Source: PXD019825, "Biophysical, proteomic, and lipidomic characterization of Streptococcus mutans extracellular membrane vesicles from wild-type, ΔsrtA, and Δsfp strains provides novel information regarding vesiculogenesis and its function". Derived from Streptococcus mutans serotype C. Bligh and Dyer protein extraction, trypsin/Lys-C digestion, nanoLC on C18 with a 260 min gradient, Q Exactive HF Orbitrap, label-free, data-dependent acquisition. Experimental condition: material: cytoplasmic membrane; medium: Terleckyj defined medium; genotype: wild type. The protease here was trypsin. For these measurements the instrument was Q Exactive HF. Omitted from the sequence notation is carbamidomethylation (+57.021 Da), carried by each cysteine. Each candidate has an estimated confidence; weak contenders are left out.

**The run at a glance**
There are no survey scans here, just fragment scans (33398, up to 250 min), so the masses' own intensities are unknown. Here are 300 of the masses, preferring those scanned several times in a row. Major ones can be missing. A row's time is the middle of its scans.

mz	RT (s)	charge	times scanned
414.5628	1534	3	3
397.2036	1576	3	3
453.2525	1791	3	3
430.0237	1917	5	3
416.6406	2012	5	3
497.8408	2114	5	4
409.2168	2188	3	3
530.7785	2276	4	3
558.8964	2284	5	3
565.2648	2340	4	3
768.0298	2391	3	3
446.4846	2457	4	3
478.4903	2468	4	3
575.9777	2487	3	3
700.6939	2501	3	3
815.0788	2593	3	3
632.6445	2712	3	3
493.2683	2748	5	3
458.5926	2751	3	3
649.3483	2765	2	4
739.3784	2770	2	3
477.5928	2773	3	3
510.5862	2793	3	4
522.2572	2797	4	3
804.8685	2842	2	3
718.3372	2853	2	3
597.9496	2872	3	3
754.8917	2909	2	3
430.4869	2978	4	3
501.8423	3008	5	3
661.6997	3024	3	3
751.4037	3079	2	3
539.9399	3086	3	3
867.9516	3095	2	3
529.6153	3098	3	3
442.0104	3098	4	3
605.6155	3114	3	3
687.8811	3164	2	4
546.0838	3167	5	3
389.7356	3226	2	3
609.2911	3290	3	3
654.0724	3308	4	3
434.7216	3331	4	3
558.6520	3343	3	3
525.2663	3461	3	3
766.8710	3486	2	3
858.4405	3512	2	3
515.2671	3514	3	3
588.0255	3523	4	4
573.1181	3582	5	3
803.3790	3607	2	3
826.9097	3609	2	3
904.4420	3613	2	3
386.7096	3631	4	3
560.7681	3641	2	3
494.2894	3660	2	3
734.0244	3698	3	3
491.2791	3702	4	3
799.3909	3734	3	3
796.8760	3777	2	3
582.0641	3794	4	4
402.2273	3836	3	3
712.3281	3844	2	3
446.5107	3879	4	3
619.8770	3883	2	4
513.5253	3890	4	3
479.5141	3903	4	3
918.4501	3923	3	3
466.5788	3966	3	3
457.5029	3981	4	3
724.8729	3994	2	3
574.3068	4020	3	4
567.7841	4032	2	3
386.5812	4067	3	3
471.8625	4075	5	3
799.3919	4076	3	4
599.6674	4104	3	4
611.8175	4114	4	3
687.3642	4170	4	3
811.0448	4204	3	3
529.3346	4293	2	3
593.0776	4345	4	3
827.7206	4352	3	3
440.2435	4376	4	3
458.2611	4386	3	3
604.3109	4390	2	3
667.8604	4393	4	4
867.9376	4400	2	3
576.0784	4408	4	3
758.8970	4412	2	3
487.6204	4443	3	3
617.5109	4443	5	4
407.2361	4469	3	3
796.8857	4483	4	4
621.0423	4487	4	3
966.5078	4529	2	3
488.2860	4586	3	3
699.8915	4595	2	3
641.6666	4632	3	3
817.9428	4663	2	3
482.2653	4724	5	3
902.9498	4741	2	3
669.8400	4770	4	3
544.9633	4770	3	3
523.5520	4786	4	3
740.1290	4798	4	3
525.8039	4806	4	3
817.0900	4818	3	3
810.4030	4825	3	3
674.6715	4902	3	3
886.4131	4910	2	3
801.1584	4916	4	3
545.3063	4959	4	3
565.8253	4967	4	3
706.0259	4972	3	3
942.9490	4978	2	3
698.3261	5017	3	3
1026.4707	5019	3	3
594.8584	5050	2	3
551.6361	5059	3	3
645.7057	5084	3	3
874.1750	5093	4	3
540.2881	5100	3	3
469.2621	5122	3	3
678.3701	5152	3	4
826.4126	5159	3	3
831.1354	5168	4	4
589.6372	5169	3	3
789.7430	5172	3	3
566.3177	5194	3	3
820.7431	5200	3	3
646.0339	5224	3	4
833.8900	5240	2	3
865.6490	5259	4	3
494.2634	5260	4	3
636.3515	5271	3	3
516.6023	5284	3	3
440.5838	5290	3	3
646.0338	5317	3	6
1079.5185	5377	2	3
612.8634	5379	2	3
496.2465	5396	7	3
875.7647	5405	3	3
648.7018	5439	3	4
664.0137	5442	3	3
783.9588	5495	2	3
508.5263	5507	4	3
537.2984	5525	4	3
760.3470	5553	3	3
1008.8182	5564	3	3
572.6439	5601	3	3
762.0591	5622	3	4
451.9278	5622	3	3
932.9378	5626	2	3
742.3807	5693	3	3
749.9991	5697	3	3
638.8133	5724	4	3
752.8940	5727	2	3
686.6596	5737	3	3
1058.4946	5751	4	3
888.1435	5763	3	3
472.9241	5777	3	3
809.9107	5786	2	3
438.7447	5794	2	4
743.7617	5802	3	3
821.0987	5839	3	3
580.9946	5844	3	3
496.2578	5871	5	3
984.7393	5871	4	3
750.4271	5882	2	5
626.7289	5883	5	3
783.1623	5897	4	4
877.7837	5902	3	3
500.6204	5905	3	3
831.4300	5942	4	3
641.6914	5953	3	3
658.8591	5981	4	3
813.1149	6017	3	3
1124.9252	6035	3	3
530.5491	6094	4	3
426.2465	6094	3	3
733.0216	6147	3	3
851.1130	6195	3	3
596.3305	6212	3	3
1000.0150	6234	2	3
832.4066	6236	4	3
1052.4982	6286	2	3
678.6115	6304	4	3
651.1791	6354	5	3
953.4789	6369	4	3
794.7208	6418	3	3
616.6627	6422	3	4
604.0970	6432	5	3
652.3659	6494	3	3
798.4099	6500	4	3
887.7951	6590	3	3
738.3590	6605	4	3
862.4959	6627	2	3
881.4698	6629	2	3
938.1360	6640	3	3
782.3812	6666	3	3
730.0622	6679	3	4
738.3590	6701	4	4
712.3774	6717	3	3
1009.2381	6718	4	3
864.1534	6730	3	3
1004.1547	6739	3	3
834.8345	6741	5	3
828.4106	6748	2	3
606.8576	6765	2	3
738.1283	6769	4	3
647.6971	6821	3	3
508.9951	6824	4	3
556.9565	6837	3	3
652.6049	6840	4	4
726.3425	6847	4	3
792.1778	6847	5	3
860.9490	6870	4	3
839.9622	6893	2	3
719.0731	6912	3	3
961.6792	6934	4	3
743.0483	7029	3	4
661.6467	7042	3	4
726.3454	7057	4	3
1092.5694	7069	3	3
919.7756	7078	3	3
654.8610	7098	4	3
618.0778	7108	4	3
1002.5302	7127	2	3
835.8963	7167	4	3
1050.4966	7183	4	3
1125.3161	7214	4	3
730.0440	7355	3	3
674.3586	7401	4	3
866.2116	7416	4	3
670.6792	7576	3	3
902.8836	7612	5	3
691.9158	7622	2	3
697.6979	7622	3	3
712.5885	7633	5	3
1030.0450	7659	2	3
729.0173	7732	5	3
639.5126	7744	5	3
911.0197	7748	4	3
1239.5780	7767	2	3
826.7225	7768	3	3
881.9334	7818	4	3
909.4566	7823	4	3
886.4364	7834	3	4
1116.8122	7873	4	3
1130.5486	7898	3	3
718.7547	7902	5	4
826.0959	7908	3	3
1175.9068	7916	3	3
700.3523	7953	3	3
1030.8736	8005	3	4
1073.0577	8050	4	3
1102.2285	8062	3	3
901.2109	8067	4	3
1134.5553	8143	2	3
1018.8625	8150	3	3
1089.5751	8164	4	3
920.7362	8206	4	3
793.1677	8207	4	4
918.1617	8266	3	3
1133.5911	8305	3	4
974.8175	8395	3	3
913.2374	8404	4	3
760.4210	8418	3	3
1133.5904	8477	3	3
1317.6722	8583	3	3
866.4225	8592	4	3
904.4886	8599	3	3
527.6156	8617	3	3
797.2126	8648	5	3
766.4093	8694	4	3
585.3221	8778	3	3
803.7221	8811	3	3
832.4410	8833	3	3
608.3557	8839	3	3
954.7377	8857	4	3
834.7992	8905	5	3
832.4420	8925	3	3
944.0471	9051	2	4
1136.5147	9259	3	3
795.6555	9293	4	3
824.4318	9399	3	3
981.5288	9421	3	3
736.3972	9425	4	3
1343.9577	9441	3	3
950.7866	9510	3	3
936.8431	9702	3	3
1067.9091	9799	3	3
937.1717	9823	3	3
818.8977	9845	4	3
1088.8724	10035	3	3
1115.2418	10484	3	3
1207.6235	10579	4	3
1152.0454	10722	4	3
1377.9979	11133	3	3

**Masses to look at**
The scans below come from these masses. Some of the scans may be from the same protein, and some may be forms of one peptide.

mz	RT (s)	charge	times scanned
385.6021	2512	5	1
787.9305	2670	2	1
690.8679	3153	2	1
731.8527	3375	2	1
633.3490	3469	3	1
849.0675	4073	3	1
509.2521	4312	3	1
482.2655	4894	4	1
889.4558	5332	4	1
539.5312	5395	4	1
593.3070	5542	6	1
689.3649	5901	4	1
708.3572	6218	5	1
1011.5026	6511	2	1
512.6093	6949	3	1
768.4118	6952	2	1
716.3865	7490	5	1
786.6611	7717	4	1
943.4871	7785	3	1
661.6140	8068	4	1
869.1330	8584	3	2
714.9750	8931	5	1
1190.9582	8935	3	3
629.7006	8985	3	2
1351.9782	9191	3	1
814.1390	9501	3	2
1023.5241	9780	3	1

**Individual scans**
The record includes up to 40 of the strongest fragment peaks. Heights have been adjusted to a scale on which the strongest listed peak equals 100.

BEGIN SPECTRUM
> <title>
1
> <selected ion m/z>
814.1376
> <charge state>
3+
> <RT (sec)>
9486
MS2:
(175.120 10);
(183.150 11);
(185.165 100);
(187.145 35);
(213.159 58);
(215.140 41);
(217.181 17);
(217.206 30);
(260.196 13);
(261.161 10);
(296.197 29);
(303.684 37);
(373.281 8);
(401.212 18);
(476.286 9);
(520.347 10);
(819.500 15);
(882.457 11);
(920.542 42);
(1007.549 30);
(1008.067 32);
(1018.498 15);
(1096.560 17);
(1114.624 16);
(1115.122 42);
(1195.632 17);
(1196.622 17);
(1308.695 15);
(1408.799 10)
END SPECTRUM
Peak labels: 260.196 y2 +IK; 373.281 y3 +I; 187.145 y3++; 520.347 y4 +F; 819.500 y7 +DAL; 920.542 y8 +T; 1007.549 y18++; 1114.624 y20++ +TI; 213.159 b2 +IV; 1308.695 b12; 296.197 b3-H2O; 185.165 a2; 215.140 internal-TI; 1115.122 y20++ isotope
Best match: IVTIDAARPLEEVITDALFIIK
Certainty: strong
Not ruled out: nothing close
Source protein: Thymidylate kinase (tmk, Q8DSU6)

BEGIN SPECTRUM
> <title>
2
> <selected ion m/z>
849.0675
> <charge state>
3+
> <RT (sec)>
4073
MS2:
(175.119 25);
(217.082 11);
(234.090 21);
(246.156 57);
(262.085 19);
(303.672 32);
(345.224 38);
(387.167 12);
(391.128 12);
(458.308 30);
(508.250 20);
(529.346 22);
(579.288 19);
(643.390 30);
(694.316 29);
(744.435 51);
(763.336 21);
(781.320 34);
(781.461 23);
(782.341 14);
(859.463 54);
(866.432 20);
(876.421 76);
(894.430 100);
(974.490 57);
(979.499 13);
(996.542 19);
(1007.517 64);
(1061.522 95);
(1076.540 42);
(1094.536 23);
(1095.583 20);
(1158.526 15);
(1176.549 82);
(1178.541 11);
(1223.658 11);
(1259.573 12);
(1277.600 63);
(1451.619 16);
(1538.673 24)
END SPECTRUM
Peak labels: none
Best match: no reliable match

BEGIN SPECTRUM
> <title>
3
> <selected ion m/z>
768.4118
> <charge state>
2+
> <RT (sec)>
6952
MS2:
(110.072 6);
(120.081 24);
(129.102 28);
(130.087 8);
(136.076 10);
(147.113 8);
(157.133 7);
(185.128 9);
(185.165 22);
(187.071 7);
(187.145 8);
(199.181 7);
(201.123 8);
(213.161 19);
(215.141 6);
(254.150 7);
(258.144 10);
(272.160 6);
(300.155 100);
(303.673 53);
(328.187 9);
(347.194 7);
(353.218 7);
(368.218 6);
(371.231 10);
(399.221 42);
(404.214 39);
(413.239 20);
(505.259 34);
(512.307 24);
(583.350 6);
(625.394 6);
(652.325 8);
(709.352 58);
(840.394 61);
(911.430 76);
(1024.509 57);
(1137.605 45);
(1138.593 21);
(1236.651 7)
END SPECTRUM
Peak labels: 147.113 y1 +K; 347.194 y3 +AE; 404.214 y4 +G; 505.259 y5 +T; 652.325 y6 +F; 709.352 y7 +G; 840.394 y8 +M; 911.430 y9 +A; 1024.509 y10 +L; 1137.605 y11 +L; 1236.651 y12 +V; 187.071 b2 +AD; 300.155 b3 +L; 399.221 b4 +V; 512.307 b5 +L; 625.394 b6 +L; 129.102 y1-H2O; 130.087 y1-NH3; 258.144 y2-H2O; 272.160 a3; 371.231 a4; 157.133 internal-LA-CO; 185.128 internal-LA; 185.165 internal-LV-CO; 213.161 internal-LV; 328.187 internal-DLV; 120.081 imm F
Best match: ADLVLLAMGFTGAEK
Certainty: very strong
Not ruled out: nothing close
Source protein: NADPH-dependent glutamate synthase (Small subunit) (gltB, Q8CWY8)

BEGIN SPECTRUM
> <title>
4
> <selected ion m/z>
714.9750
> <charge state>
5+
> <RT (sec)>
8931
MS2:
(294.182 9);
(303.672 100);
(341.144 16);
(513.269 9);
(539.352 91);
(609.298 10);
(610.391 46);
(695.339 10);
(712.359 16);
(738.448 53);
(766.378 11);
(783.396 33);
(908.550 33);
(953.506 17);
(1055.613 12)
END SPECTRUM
Peak labels: 539.352 y5; 610.391 y6 +A; 738.448 y7 +Q; 908.550 y9 +GI; 1055.613 y10 +F; 513.269 b5; 712.359 b7 +AQ; 783.396 b8 +A; 953.506 b10 +VA; 695.339 b7-NH3; 766.378 b8-NH3; 294.182 internal-PPV; 341.144 internal-PNE
Best match: QLGVDAQAVALGNPNEETAFVLDYFGIQAPPVVK
Certainty: strong
Not ruled out: nothing close
Source protein: Probable manganese-dependent inorganic pyrophosphatase (ppaC, O68579)

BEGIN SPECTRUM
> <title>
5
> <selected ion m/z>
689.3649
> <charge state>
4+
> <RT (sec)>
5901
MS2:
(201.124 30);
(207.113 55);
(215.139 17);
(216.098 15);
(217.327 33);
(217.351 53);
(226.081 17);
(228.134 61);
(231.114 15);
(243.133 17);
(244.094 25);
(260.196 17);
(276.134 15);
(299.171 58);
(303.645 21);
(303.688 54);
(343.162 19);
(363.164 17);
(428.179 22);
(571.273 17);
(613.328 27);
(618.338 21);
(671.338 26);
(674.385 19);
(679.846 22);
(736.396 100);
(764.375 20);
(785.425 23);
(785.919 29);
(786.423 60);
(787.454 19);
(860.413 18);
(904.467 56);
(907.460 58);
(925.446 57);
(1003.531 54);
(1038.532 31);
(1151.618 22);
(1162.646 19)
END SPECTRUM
Peak labels: 260.196 y2 +IK; 679.846 y11++; 736.396 y12++ +L; 785.919 y13++ +V; 907.460 y15++ +NE; 299.171 b3 +VAQ; 613.328 b6 +VNT; 671.338 y11-NH3++; 343.162 internal-DIN; 786.423 y13++ isotope
Best match: VAQVNTVDINEVLERQNEIEEAIK isolated at M+1
Certainty: strong
Not ruled out: nothing close
Source protein: Probable manganese-dependent inorganic pyrophosphatase (ppaC, O68579)

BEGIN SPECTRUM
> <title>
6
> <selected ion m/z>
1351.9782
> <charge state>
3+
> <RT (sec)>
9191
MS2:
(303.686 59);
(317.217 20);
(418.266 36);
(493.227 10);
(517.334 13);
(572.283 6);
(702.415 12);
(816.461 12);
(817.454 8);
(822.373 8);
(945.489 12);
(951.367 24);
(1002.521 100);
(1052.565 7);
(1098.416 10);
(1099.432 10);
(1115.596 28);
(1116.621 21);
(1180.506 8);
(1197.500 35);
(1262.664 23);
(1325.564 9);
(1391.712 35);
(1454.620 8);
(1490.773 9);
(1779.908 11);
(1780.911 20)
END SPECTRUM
Peak labels: 317.217 y3 +AVK; 418.266 y4 +T; 517.334 y5 +V; 702.415 y7 +GQ; 816.461 y8 +N; 945.489 y9 +E; 1002.521 y10 +G; 1115.596 y11 +L; 1262.664 y12 +F; 1391.712 y13 +E; 1490.773 y14 +V; 1779.908 y17 +TST; 951.367 b9; 1098.416 b10 +F; 1197.500 b11 +V; 1325.564 b12 +Q; 493.227 internal-LTDY; 1780.911 y17 isotope
Best match: TGYGQEEADFVQQTDLTDYITSTVEFLGENGQVTAVK
Certainty: strong
Not ruled out: nothing close
Source protein: NADPH-dependent glutamate synthase (Small subunit) (gltB, Q8CWY8)

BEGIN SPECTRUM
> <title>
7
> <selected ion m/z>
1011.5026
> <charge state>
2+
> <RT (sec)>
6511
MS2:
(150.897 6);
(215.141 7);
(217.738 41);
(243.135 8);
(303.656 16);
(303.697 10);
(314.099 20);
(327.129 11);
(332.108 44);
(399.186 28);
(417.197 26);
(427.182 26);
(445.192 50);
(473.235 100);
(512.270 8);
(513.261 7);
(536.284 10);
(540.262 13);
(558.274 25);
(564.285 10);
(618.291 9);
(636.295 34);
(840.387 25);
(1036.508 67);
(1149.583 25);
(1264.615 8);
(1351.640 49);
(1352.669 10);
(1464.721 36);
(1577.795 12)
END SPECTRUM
Peak labels: 473.235 y4; 636.295 y5 +Y; 840.387 y7 +GF; 1036.508 y9 +PV; 1149.583 y10 +L; 1264.615 y11 +D; 1351.640 y12 +S; 1464.721 y13 +I; 1577.795 y14 +I; 332.108 b3 +ESD; 445.192 b4 +I; 558.274 b5 +I; 618.291 y5-H2O; 314.099 b3-H2O; 427.182 b4-H2O; 540.262 b5-H2O; 417.197 a4; 327.129 internal-PND
Best match: ESDIIISDLPVGFYPNDK
Certainty: very strong
Not ruled out: nothing close
Source protein: DNA methylase adenine-specific domain-containing protein (SMU_1979c, Q8DS56)

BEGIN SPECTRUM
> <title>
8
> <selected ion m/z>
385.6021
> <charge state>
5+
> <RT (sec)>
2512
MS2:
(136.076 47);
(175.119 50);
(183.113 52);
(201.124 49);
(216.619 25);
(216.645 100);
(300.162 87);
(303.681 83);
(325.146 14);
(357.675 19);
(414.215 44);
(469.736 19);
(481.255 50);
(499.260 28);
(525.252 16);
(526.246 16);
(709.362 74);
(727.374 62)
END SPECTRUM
Peak labels: 175.119 y1 +R; 300.162 y4++ +MHR; 357.675 y5++ +D; 414.215 y6++ +L; 499.260 b4; 727.374 b6 +LD; 469.736 y7-NH3++; 325.146 b3-H2O; 481.255 b4-H2O; 709.362 b6-H2O; 201.124 a2
Best match: EVNRLDLEQLDMHRR
Certainty: strong
Not ruled out: nothing close
Source protein: Thymidylate kinase (tmk, Q8DSU6)

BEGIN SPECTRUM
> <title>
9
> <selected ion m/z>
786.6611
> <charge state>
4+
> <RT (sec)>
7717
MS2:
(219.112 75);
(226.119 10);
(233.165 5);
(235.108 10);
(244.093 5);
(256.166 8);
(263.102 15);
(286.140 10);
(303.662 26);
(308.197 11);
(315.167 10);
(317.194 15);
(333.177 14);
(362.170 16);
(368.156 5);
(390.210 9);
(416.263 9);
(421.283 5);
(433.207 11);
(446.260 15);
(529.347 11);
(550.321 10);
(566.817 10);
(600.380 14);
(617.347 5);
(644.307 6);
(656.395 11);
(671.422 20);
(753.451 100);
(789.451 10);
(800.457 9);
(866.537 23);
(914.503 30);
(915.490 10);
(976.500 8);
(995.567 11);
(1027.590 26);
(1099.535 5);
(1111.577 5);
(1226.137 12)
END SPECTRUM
Peak labels: 333.177 y3 +EGK; 446.260 y4 +L; 656.395 y6 +PL; 753.451 y7 +P; 866.537 y8 +L; 995.567 y9 +E; 566.817 y10++ +H; 617.347 y11++ +T; 1226.137 y22++; 219.112 b2 +FA; 433.207 b4 +VD; 315.167 y3-H2O; 235.108 internal-DF-CO; 263.102 internal-DF; 286.140 internal-AVD; 308.197 internal-LPP; 362.170 internal-VDF; 368.156 internal-THE; 421.283 internal-LPPL; 550.321 internal-PPLLE
Best match: FAVDFLTETTKNLLDSDTHELPPLLEGK
Certainty: strong
Not ruled out: nothing close
Source protein: NADPH-dependent glutamate synthase (Small subunit) (gltB, Q8CWY8)

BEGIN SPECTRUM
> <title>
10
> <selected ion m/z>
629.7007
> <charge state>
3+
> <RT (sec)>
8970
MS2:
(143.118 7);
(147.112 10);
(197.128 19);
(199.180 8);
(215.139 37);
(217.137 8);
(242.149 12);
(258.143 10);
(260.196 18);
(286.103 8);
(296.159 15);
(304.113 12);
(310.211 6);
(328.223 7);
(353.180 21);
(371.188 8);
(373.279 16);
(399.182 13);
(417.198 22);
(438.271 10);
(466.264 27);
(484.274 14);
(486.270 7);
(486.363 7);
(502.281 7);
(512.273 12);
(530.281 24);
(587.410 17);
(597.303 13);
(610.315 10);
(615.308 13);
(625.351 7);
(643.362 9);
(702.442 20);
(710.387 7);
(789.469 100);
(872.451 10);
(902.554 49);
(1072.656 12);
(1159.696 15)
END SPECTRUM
Peak labels: 147.112 y1 +K; 260.196 y2 +L; 373.279 y3 +L; 486.363 y4 +L; 587.410 y5 +T; 702.442 y6 +D; 789.469 y7 +S; 902.554 y8 +I; 1072.656 y10 +GL; 1159.696 y11 +S; 371.188 b4; 484.274 b5 +L; 615.308 b6 +M; 872.451 b9 +LSG; 296.159 b3-H2O; 353.180 b4-H2O; 466.264 b5-H2O; 597.303 b6-H2O; 710.387 b7-H2O; 215.139 a2; 242.149 internal-IAG; 258.143 internal-LSG; 286.103 internal-SDT-H2O; 304.113 internal-SDT; 310.211 internal-TLL-H2O; 328.223 internal-TLL; 417.198 internal-ISDT
Best match: EIAGLMLSGLISDTLLLK
Certainty: very strong
Not ruled out: nothing close
Source protein: a variant or close relative of Probable manganese-dependent inorganic pyrophosphatase (ppaC, O68579)

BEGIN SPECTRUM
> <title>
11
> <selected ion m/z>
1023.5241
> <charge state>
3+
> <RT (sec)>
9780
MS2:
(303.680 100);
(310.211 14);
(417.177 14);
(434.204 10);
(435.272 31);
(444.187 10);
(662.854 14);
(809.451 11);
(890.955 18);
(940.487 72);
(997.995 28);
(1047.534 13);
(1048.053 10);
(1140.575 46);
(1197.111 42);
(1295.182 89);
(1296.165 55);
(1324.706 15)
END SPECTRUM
Peak labels: 435.272 y3 +FIR; 1324.706 y11; 662.854 y11++; 890.955 y15++; 940.487 y16++ +V; 997.995 y17++ +D; 1047.534 y18++ +V; 1140.575 y19++ +W; 1197.111 y20++ +I; 1295.182 y22++ +PV; 310.211 internal-PVI
Best match: AGTSYPVIWVDVPLMDISSSMIRDFIR
Certainty: strong
Not ruled out: nothing close
Source protein: Probable nicotinate-nucleotide adenylyltransferase (nadD, Q8DSI6)

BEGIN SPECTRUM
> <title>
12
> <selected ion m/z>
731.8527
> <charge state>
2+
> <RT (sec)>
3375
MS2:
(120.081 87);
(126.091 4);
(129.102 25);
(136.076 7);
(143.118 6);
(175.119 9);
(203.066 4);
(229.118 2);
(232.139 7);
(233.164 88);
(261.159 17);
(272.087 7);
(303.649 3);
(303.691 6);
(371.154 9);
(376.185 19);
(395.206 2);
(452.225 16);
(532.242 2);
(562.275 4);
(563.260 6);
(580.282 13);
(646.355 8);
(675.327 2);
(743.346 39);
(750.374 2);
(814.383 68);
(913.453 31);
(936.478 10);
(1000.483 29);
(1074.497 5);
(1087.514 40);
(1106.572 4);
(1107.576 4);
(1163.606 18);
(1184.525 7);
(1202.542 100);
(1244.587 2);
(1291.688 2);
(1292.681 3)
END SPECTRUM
Peak labels: 175.119 y1 +R; 232.139 y2 +G; 395.206 y3 +Y; 452.225 y4 +G; 580.282 y5 +Q; 743.346 y6 +Y; 814.383 y7 +A; 913.453 y8 +V; 1000.483 y9 +S; 1087.514 y10 +S; 1202.542 y11 +D; 261.159 b2 +FI; 376.185 b3 +D; 563.260 y5-NH3; 1184.525 y11-H2O; 532.242 b5-H2O; 233.164 a2; 203.066 internal-DS; 229.118 internal-ID; 120.081 imm F; 136.076 imm Y
Best match: FIDSSVAYQGYGR
Certainty: very strong
Not ruled out: nothing close
Source protein: Thymidylate kinase (tmk, Q8DSU6)

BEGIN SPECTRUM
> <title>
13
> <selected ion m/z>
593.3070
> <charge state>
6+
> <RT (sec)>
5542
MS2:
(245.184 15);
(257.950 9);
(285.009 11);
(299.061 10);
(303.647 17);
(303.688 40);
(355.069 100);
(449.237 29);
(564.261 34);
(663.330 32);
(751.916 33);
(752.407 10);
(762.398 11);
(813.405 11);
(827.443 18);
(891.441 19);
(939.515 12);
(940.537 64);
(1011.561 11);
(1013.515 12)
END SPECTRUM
Peak labels: 449.237 y3 +HHR; 564.261 y4 +D; 663.330 y5 +V; 762.398 y6 +V; 891.441 y7 +E
Best match: QVILTDHNEFQQSIADIREVEVVEVVDHHR
Certainty: weak
Not ruled out: nothing close
Source protein: Probable manganese-dependent inorganic pyrophosphatase (ppaC, O68579), if the peptide is right

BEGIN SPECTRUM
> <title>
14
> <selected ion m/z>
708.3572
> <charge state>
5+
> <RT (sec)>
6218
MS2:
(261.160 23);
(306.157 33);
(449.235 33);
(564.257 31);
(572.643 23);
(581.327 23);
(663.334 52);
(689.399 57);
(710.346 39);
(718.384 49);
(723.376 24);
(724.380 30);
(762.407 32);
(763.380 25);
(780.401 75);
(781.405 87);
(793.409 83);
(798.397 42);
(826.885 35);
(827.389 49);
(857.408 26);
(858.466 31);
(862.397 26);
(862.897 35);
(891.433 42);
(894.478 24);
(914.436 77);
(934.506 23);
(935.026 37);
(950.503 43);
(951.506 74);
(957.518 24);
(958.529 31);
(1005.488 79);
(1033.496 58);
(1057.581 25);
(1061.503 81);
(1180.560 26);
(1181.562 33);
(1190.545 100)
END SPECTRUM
Peak labels: 449.235 y3 +HHR; 564.257 y4 +D; 663.334 y5 +V; 762.407 y6 +V; 891.433 y7 +E; 858.466 y14++; 572.643 y14+++; 951.506 y16++ +AD; 1033.496 b9; 1180.560 b10 +F; 793.409 y13-NH3++; 1181.562 b10 isotope
Best match: [Gln->pyro-Glu]-QVILTDHNEFQQSIADIREVEVVEVVDHHR
Certainty: strong
Not ruled out: nothing close
Source protein: Probable manganese-dependent inorganic pyrophosphatase (ppaC, O68579)
Further peaks fit a co-eluting peptide: ILEFGFYDLSGR [z=2] - 710.346 y6; 857.408 y7; 914.436 y8; 1061.503 y9; 1190.545 y10

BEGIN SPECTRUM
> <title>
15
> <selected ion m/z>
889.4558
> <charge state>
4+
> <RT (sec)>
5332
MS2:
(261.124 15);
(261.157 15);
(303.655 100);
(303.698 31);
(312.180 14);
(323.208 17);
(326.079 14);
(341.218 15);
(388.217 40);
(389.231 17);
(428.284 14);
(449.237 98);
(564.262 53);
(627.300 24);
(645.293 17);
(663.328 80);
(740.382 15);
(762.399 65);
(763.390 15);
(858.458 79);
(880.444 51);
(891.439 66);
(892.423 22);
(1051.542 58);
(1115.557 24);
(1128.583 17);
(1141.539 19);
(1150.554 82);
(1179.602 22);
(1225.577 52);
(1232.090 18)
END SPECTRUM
Relative to scan 14, this peptide measures about 17.04 Da heavier. Recurring here: that scan's y3, y4, y5, y6, y7 and y14++.
Peak labels: 312.180 y2 +HR; 449.237 y3 +H; 564.262 y4 +D; 663.328 y5 +V; 762.399 y6 +V; 891.439 y7 +E; 858.458 y14++; 1051.542 y18++; 1179.602 y20++ +QQ; 341.218 b3 +QVI; 323.208 b3-H2O
Best match: QVILTDHNEFQQSIADIREVEVVEVVDHHR
Certainty: strong
Not ruled out: nothing close
Source protein: Probable manganese-dependent inorganic pyrophosphatase (ppaC, O68579)

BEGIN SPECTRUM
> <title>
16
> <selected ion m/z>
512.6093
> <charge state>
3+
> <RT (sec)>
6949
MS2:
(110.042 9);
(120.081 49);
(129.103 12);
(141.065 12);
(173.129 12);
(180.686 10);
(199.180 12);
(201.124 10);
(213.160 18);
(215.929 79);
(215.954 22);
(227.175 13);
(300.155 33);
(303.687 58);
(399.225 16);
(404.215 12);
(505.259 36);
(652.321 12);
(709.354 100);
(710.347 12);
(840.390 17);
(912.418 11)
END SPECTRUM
Same neutral mass as scan 3, at another charge and at about the same time. Recurring here: that scan's b3, b4, y4, y5, y6, y7 and y8.
Peak labels: 404.215 y4; 505.259 y5 +T; 652.321 y6 +F; 709.354 y7 +G; 840.390 y8 +M; 300.155 b3 +ADL; 399.225 b4 +V; 129.103 y1-H2O; 199.180 internal-LL-CO; 213.160 internal-LV; 227.175 internal-LL; 120.081 imm F
Best match: ADLVLLAMGFTGAEK
Certainty: very strong
Not ruled out: nothing close
Source protein: NADPH-dependent glutamate synthase (Small subunit) (gltB, Q8CWY8)

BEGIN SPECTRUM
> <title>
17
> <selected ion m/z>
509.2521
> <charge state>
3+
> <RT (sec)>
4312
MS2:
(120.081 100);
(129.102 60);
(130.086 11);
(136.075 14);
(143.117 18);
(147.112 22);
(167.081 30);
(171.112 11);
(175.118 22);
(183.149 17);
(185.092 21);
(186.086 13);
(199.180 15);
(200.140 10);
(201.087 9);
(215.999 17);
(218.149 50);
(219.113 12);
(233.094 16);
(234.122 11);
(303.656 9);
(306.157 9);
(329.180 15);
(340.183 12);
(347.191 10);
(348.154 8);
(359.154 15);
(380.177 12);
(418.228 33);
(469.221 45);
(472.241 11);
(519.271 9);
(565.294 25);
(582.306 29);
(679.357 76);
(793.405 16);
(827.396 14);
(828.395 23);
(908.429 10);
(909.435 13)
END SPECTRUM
Peak labels: 175.118 y1 +R; 306.157 y2 +M; 469.221 y3 +Y; 582.306 y4 +L; 679.357 y5 +P; 340.183 y5++; 793.405 y6 +N; 171.112 b2 +VA; 143.117 a2; 186.086 internal-AN; 120.081 imm F; 136.075 imm Y
Best match: VANFETANPLYMR
Certainty: very strong
Not ruled out: nothing close
Source protein: Probable manganese-dependent inorganic pyrophosphatase (ppaC, O68579)
Further peaks fit a co-eluting peptide: EMLIKDDLFAEAK [z=3] - 147.112 y1; 218.149 y2; 347.191 y3; 418.228 y4; 565.294 y5; 908.429 y8

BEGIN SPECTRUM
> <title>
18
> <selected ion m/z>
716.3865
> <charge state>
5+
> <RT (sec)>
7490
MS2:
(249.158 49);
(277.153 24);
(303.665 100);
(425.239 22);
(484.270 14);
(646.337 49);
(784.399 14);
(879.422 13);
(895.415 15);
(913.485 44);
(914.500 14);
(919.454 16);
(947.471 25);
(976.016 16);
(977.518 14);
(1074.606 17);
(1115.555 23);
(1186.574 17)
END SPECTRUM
Peak labels: 646.337 y6; 913.485 y9 +PAV; 1115.555 y11 +SD; 1186.574 y12 +A; 919.454 y18++; 976.016 y19++ +L; 484.270 b5
Best match: EIAGLMLSGLISDTLLLKSPTTHASDPAVAEDLAK
Certainty: weak
Not ruled out: nothing close
Source protein: a variant or close relative of Probable manganese-dependent inorganic pyrophosphatase (ppaC, O68579), if the peptide is right

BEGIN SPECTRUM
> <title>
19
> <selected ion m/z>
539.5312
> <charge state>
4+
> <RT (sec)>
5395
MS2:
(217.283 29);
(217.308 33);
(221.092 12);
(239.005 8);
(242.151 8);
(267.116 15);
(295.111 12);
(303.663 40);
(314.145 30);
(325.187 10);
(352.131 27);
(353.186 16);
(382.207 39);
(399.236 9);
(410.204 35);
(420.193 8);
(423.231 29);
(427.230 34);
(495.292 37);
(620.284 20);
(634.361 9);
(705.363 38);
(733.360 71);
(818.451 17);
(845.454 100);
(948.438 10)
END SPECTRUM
Peak labels: 634.361 y5; 845.454 y7 +PN; 423.231 y7++; 620.284 b6; 733.360 b7 +L; 705.363 a7; 325.187 internal-IPN; 352.131 internal-MYG; 382.207 internal-GIPN
Best match: SDRFGGLLMYGIPNMKLDK
Certainty: weak
Not ruled out: nothing close
Source protein: NADPH-dependent glutamate synthase (Small subunit) (gltB, Q8CWY8), if the peptide is right

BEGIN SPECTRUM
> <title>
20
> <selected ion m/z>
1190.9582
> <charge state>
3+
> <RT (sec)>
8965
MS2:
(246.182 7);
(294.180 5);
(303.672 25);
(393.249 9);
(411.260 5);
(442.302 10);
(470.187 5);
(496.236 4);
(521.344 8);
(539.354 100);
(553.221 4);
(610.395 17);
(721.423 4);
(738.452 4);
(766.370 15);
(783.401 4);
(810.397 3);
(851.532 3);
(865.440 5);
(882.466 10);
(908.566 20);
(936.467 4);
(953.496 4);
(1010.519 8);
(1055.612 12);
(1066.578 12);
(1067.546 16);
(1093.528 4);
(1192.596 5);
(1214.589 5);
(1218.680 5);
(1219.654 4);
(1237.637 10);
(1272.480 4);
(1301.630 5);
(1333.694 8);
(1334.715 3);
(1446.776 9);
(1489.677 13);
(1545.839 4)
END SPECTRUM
Same neutral mass as scan 4, at another charge. Shared peaks include scan 4's b8, b10, y5, y6, y7, y9 and y10.
Peak labels: 246.182 y2 +VK; 442.302 y4 +PV; 539.354 y5 +P; 610.395 y6 +A; 738.452 y7 +Q; 851.532 y8 +I; 908.566 y9 +G; 1055.612 y10 +F; 1218.680 y11 +Y; 1333.694 y12 +D; 1446.776 y13 +L; 1545.839 y14 +V; 783.401 b8; 882.466 b9 +V; 953.496 b10 +A; 1066.578 b11 +L; 1237.637 b13 +GN; 1334.715 b14 +P; 721.423 y7-NH3; 496.236 b5-NH3; 766.370 b8-NH3; 865.440 b9-NH3; 936.467 b10-NH3; 1219.654 b13-H2O; 294.180 internal-PPV; 393.249 internal-PPVV; 470.187 internal-PNEE
Best match: QLGVDAQAVALGNPNEETAFVLDYFGIQAPPVVK
Certainty: very strong
Not ruled out: nothing close
Source protein: Probable manganese-dependent inorganic pyrophosphatase (ppaC, O68579)

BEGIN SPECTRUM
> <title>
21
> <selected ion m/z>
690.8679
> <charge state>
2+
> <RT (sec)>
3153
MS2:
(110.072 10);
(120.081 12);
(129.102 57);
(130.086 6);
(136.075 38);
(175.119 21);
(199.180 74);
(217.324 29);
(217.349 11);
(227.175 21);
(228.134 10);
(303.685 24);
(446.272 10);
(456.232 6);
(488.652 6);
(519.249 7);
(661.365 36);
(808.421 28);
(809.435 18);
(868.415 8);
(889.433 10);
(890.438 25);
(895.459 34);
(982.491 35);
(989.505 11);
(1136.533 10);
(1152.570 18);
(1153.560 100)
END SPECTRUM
Peak labels: 175.119 y1 +R; 446.272 y4 +TGL; 661.365 y6 +SQ; 808.421 y7 +F; 895.459 y8 +S; 982.491 y9 +S; 1153.560 y11 +GN; 227.175 b2 +IL; 1136.533 y11-NH3; 199.180 a2; 120.081 imm F
Best match: ILGNSSFSQTGLR isolated at M+1
Certainty: very strong
Not ruled out: nothing close
Source protein: DUF3114 domain-containing protein (IGS65_004345, A0AAX1K5H8)

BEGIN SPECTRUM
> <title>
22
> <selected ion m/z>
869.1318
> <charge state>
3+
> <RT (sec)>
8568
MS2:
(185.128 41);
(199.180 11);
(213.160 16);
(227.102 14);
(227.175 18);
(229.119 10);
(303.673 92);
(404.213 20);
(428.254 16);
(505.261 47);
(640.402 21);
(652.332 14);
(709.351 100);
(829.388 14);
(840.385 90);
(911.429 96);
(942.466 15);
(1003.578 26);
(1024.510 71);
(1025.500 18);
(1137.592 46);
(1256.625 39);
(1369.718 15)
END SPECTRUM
Against scan 3, this peptide measures about 1069.56 Da heavier. Shared peaks include that scan's y4, y5, y6, y7, y8, y9, y10 and y11. Shifted by that mass: scan 3's b2 to 1256.625 (b12 here), b3 to 1369.718 (b13 here).
Peak labels: 404.213 y4; 505.261 y5 +T; 652.332 y6 +F; 709.351 y7 +G; 840.385 y8 +M; 911.429 y9 +A; 1024.510 y10 +L; 1137.592 y11 +L; 185.128 b2 +AI; 829.388 b8; 942.466 b9 +I; 1256.625 b12 +KAD; 1369.718 b13 +L; 199.180 internal-LL-CO; 213.160 internal-VI; 227.175 internal-LL; 229.119 internal-EV
Best match: AIEGTEEVIKADLVLLAMGFTGAEK
Certainty: very strong
Not ruled out: nothing close
Source protein: NADPH-dependent glutamate synthase (Small subunit) (gltB, Q8CWY8)

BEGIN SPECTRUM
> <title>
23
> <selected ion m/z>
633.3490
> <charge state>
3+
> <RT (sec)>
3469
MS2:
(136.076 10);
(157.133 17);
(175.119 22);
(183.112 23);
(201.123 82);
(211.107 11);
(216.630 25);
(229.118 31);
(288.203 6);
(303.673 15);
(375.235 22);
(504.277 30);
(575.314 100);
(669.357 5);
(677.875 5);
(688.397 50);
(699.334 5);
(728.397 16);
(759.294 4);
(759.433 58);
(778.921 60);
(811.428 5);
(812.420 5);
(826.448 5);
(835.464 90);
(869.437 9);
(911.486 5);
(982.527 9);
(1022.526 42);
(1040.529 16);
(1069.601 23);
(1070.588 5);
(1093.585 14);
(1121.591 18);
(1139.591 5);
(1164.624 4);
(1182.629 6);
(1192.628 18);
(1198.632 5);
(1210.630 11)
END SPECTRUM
Peak labels: 175.119 y1 +R; 288.203 y2 +I; 375.235 y3 +S; 504.277 y4 +E; 575.314 y5 +A; 688.397 y6 +I; 759.433 y7 +A; 1069.601 y11; 1198.632 y12 +E; 677.875 y13++ +R; 728.397 y14++ +T; 778.921 y15++ +T; 835.464 y16++ +I; 229.118 b2 +EV; 1040.529 b10; 1210.630 b12 +VA; 669.357 y13-NH3++; 211.107 b2-H2O; 811.428 b7-H2O; 812.420 b7-NH3; 1022.526 b10-H2O; 1121.591 b11-H2O; 1192.628 b12-H2O; 201.123 a2
Best match: EVITTREPGGVAIAESIR
Certainty: very strong
Not ruled out: nothing close
Source protein: Thymidylate kinase (tmk, Q8DSU6)

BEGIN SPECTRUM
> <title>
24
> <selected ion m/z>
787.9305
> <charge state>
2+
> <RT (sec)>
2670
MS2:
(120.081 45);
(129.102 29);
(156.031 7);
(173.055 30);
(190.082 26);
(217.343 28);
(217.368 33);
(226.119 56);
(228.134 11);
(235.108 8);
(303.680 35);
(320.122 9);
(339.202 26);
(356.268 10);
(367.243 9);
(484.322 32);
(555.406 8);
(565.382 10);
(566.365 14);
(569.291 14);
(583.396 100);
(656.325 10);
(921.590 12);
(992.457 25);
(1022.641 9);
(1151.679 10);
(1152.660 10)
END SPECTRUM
Peak labels: 190.082 y2 +NG; 992.457 y9; 484.322 b4; 583.396 b5 +V; 921.590 b8 +PQL; 1022.641 b9 +T; 1151.679 b10 +E; 173.055 y2-NH3; 320.122 y3-NH3; 367.243 b3-H2O; 565.382 b5-H2O; 566.365 b5-NH3; 226.119 internal-PQ; 228.134 internal-QV; 235.108 internal-SF; 339.202 internal-PQL; 569.291 internal-PQLTE; 656.325 internal-PQLTES; 120.081 imm F
Best match: KKQVVPQLTESFNG
Certainty: strong
Not ruled out: nothing close
Source protein: Probable manganese-dependent inorganic pyrophosphatase (ppaC, O68579)

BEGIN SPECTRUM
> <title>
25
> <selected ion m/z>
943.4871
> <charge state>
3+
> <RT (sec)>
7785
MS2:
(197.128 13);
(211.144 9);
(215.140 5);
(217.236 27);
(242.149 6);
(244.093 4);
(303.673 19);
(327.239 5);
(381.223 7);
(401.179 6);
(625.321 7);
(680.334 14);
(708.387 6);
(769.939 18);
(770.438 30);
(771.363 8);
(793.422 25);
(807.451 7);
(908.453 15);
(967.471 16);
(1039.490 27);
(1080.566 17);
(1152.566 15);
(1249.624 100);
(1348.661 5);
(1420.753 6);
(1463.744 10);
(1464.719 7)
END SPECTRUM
Peak labels: 680.334 y6; 793.422 y7 +I; 908.453 y8 +D; 1039.490 y9 +M; 1152.566 y10 +L; 1249.624 y11 +P; 625.321 y11++; 1463.744 y13 +DV; 771.363 b7; 967.471 b9 +PV; 1080.566 b10 +I; 197.128 internal-PV; 211.144 internal-PL; 401.179 internal-WVD
Best match: YKAGTSYPVIWVDVPLMDISSSMIR
Certainty: strong
Not ruled out: nothing close
Source protein: Probable nicotinate-nucleotide adenylyltransferase (nadD, Q8DSI6)

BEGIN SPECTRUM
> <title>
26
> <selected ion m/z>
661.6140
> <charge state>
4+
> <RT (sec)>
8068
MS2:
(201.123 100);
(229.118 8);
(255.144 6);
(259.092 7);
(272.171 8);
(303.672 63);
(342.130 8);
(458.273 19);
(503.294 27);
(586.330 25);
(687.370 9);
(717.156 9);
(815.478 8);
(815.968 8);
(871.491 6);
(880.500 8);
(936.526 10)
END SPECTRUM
Peak labels: 272.171 y2 +PR; 458.273 y4 +SV; 586.330 y6 +GA; 687.370 y7 +T; 871.491 y9 +LA; 815.478 y15++; 936.526 y17++ +LE; 229.118 b2 +DI; 255.144 y2-NH3; 201.123 a2; 259.092 internal-EE
Best match: DITAEELLEKFDRVILATGASVPR
Certainty: strong
Not ruled out: nothing close
Source protein: NADPH-dependent glutamate synthase (Small subunit) (gltB, Q8CWY8)

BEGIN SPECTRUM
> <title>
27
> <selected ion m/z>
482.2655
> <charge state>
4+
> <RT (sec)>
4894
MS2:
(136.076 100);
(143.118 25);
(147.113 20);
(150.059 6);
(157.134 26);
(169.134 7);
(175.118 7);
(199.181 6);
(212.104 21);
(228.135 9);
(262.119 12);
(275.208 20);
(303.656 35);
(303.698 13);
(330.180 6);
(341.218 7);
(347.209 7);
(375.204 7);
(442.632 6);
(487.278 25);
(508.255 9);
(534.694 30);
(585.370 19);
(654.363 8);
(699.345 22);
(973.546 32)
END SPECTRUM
Peak labels: 147.113 y1 +K; 275.208 y2 +K; 973.546 y8; 487.278 y8++; 262.119 b3 +FGG; 375.204 b4 +L; 347.209 a4; 212.104 internal-PN; 228.135 internal-GGL; 341.218 internal-GGLL; 699.345 internal-PNMKLD; 136.076 imm Y
Best match: FGGLLMYGIPNMKLDKK isolated at M+1
Certainty: strong
Not ruled out: nothing close
Source protein: NADPH-dependent glutamate synthase (Small subunit) (gltB, Q8CWY8)

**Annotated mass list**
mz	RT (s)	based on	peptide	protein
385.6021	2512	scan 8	EVNRLDLEQLDMHRR	tmk
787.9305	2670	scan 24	KKQVVPQLTESFNG	ppaC
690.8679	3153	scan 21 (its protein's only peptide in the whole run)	ILGNSSFSQTGLR isolated at M+1	DUF3114 domain-containing protein (A0AAX1K5H8) (rests on one peptide)
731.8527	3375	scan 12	FIDSSVAYQGYGR	tmk
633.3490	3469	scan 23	EVITTREPGGVAIAESIR	tmk
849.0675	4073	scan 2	no label	-
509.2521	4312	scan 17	VANFETANPLYMR	ppaC
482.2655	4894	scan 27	FGGLLMYGIPNMKLDKK isolated at M+1	gltB
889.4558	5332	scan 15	QVILTDHNEFQQSIADIREVEVVEVVDHHR	ppaC
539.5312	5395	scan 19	SDRFGGLLMYGIPNMKLDK (uncertain)	gltB, if the peptide is right
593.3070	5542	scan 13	QVILTDHNEFQQSIADIREVEVVEVVDHHR (uncertain)	ppaC, if the peptide is right
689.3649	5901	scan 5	VAQVNTVDINEVLERQNEIEEAIK isolated at M+1	ppaC
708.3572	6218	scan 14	[Gln->pyro-Glu]-QVILTDHNEFQQSIADIREVEVVEVVDHHR	ppaC
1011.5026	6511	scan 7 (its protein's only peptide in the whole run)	ESDIIISDLPVGFYPNDK	DNA methylase adenine-specific domain-containing protein (Q8DS56) (rests on one peptide)
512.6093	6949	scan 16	ADLVLLAMGFTGAEK	gltB
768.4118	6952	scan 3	ADLVLLAMGFTGAEK	gltB
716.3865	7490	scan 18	EIAGLMLSGLISDTLLLKSPTTHASDPAVAEDLAK (uncertain)	a variant or close relative of ppaC, if the peptide is right
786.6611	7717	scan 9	FAVDFLTETTKNLLDSDTHELPPLLEGK	gltB
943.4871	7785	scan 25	YKAGTSYPVIWVDVPLMDISSSMIR	nadD
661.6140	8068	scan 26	DITAEELLEKFDRVILATGASVPR	gltB
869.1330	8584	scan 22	AIEGTEEVIKADLVLLAMGFTGAEK	gltB
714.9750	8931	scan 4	QLGVDAQAVALGNPNEETAFVLDYFGIQAPPVVK	ppaC
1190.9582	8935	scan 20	QLGVDAQAVALGNPNEETAFVLDYFGIQAPPVVK	ppaC
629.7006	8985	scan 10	EIAGLMLSGLISDTLLLK	a variant or close relative of ppaC
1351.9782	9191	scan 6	TGYGQEEADFVQQTDLTDYITSTVEFLGENGQVTAVK	gltB
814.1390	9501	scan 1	IVTIDAARPLEEVITDALFIIK	tmk
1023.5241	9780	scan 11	AGTSYPVIWVDVPLMDISSSMIRDFIR	nadD

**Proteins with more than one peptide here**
- Scans 1, 8, 12 and 23: 4 peptides of Thymidylate kinase (tmk, Q8DSU6). These scans cover residues 35-52, 99-111, 155-169 and 185-206 of its 212 residues.
- Scans 3, 6, 9, 16, 22, 26 and 27: 6 peptides of NADPH-dependent glutamate synthase (Small subunit) (gltB, Q8CWY8). These scans cover residues 190-206, 231-254, 268-295, 349-385 and 395-419 of its 478 residues. Scan 19 may belong here too.
- Scans 4, 5, 10, 14, 15, 17, 20 and 24: 6 peptides of Probable manganese-dependent inorganic pyrophosphatase (ppaC, O68579) or of its close relatives. Scans 13 and 18 may belong here too.
- Scans 11 and 25: 2 peptides of Probable nicotinate-nucleotide adenylyltransferase (nadD, Q8DSI6). These scans cover residues 158-186 of its 210 residues.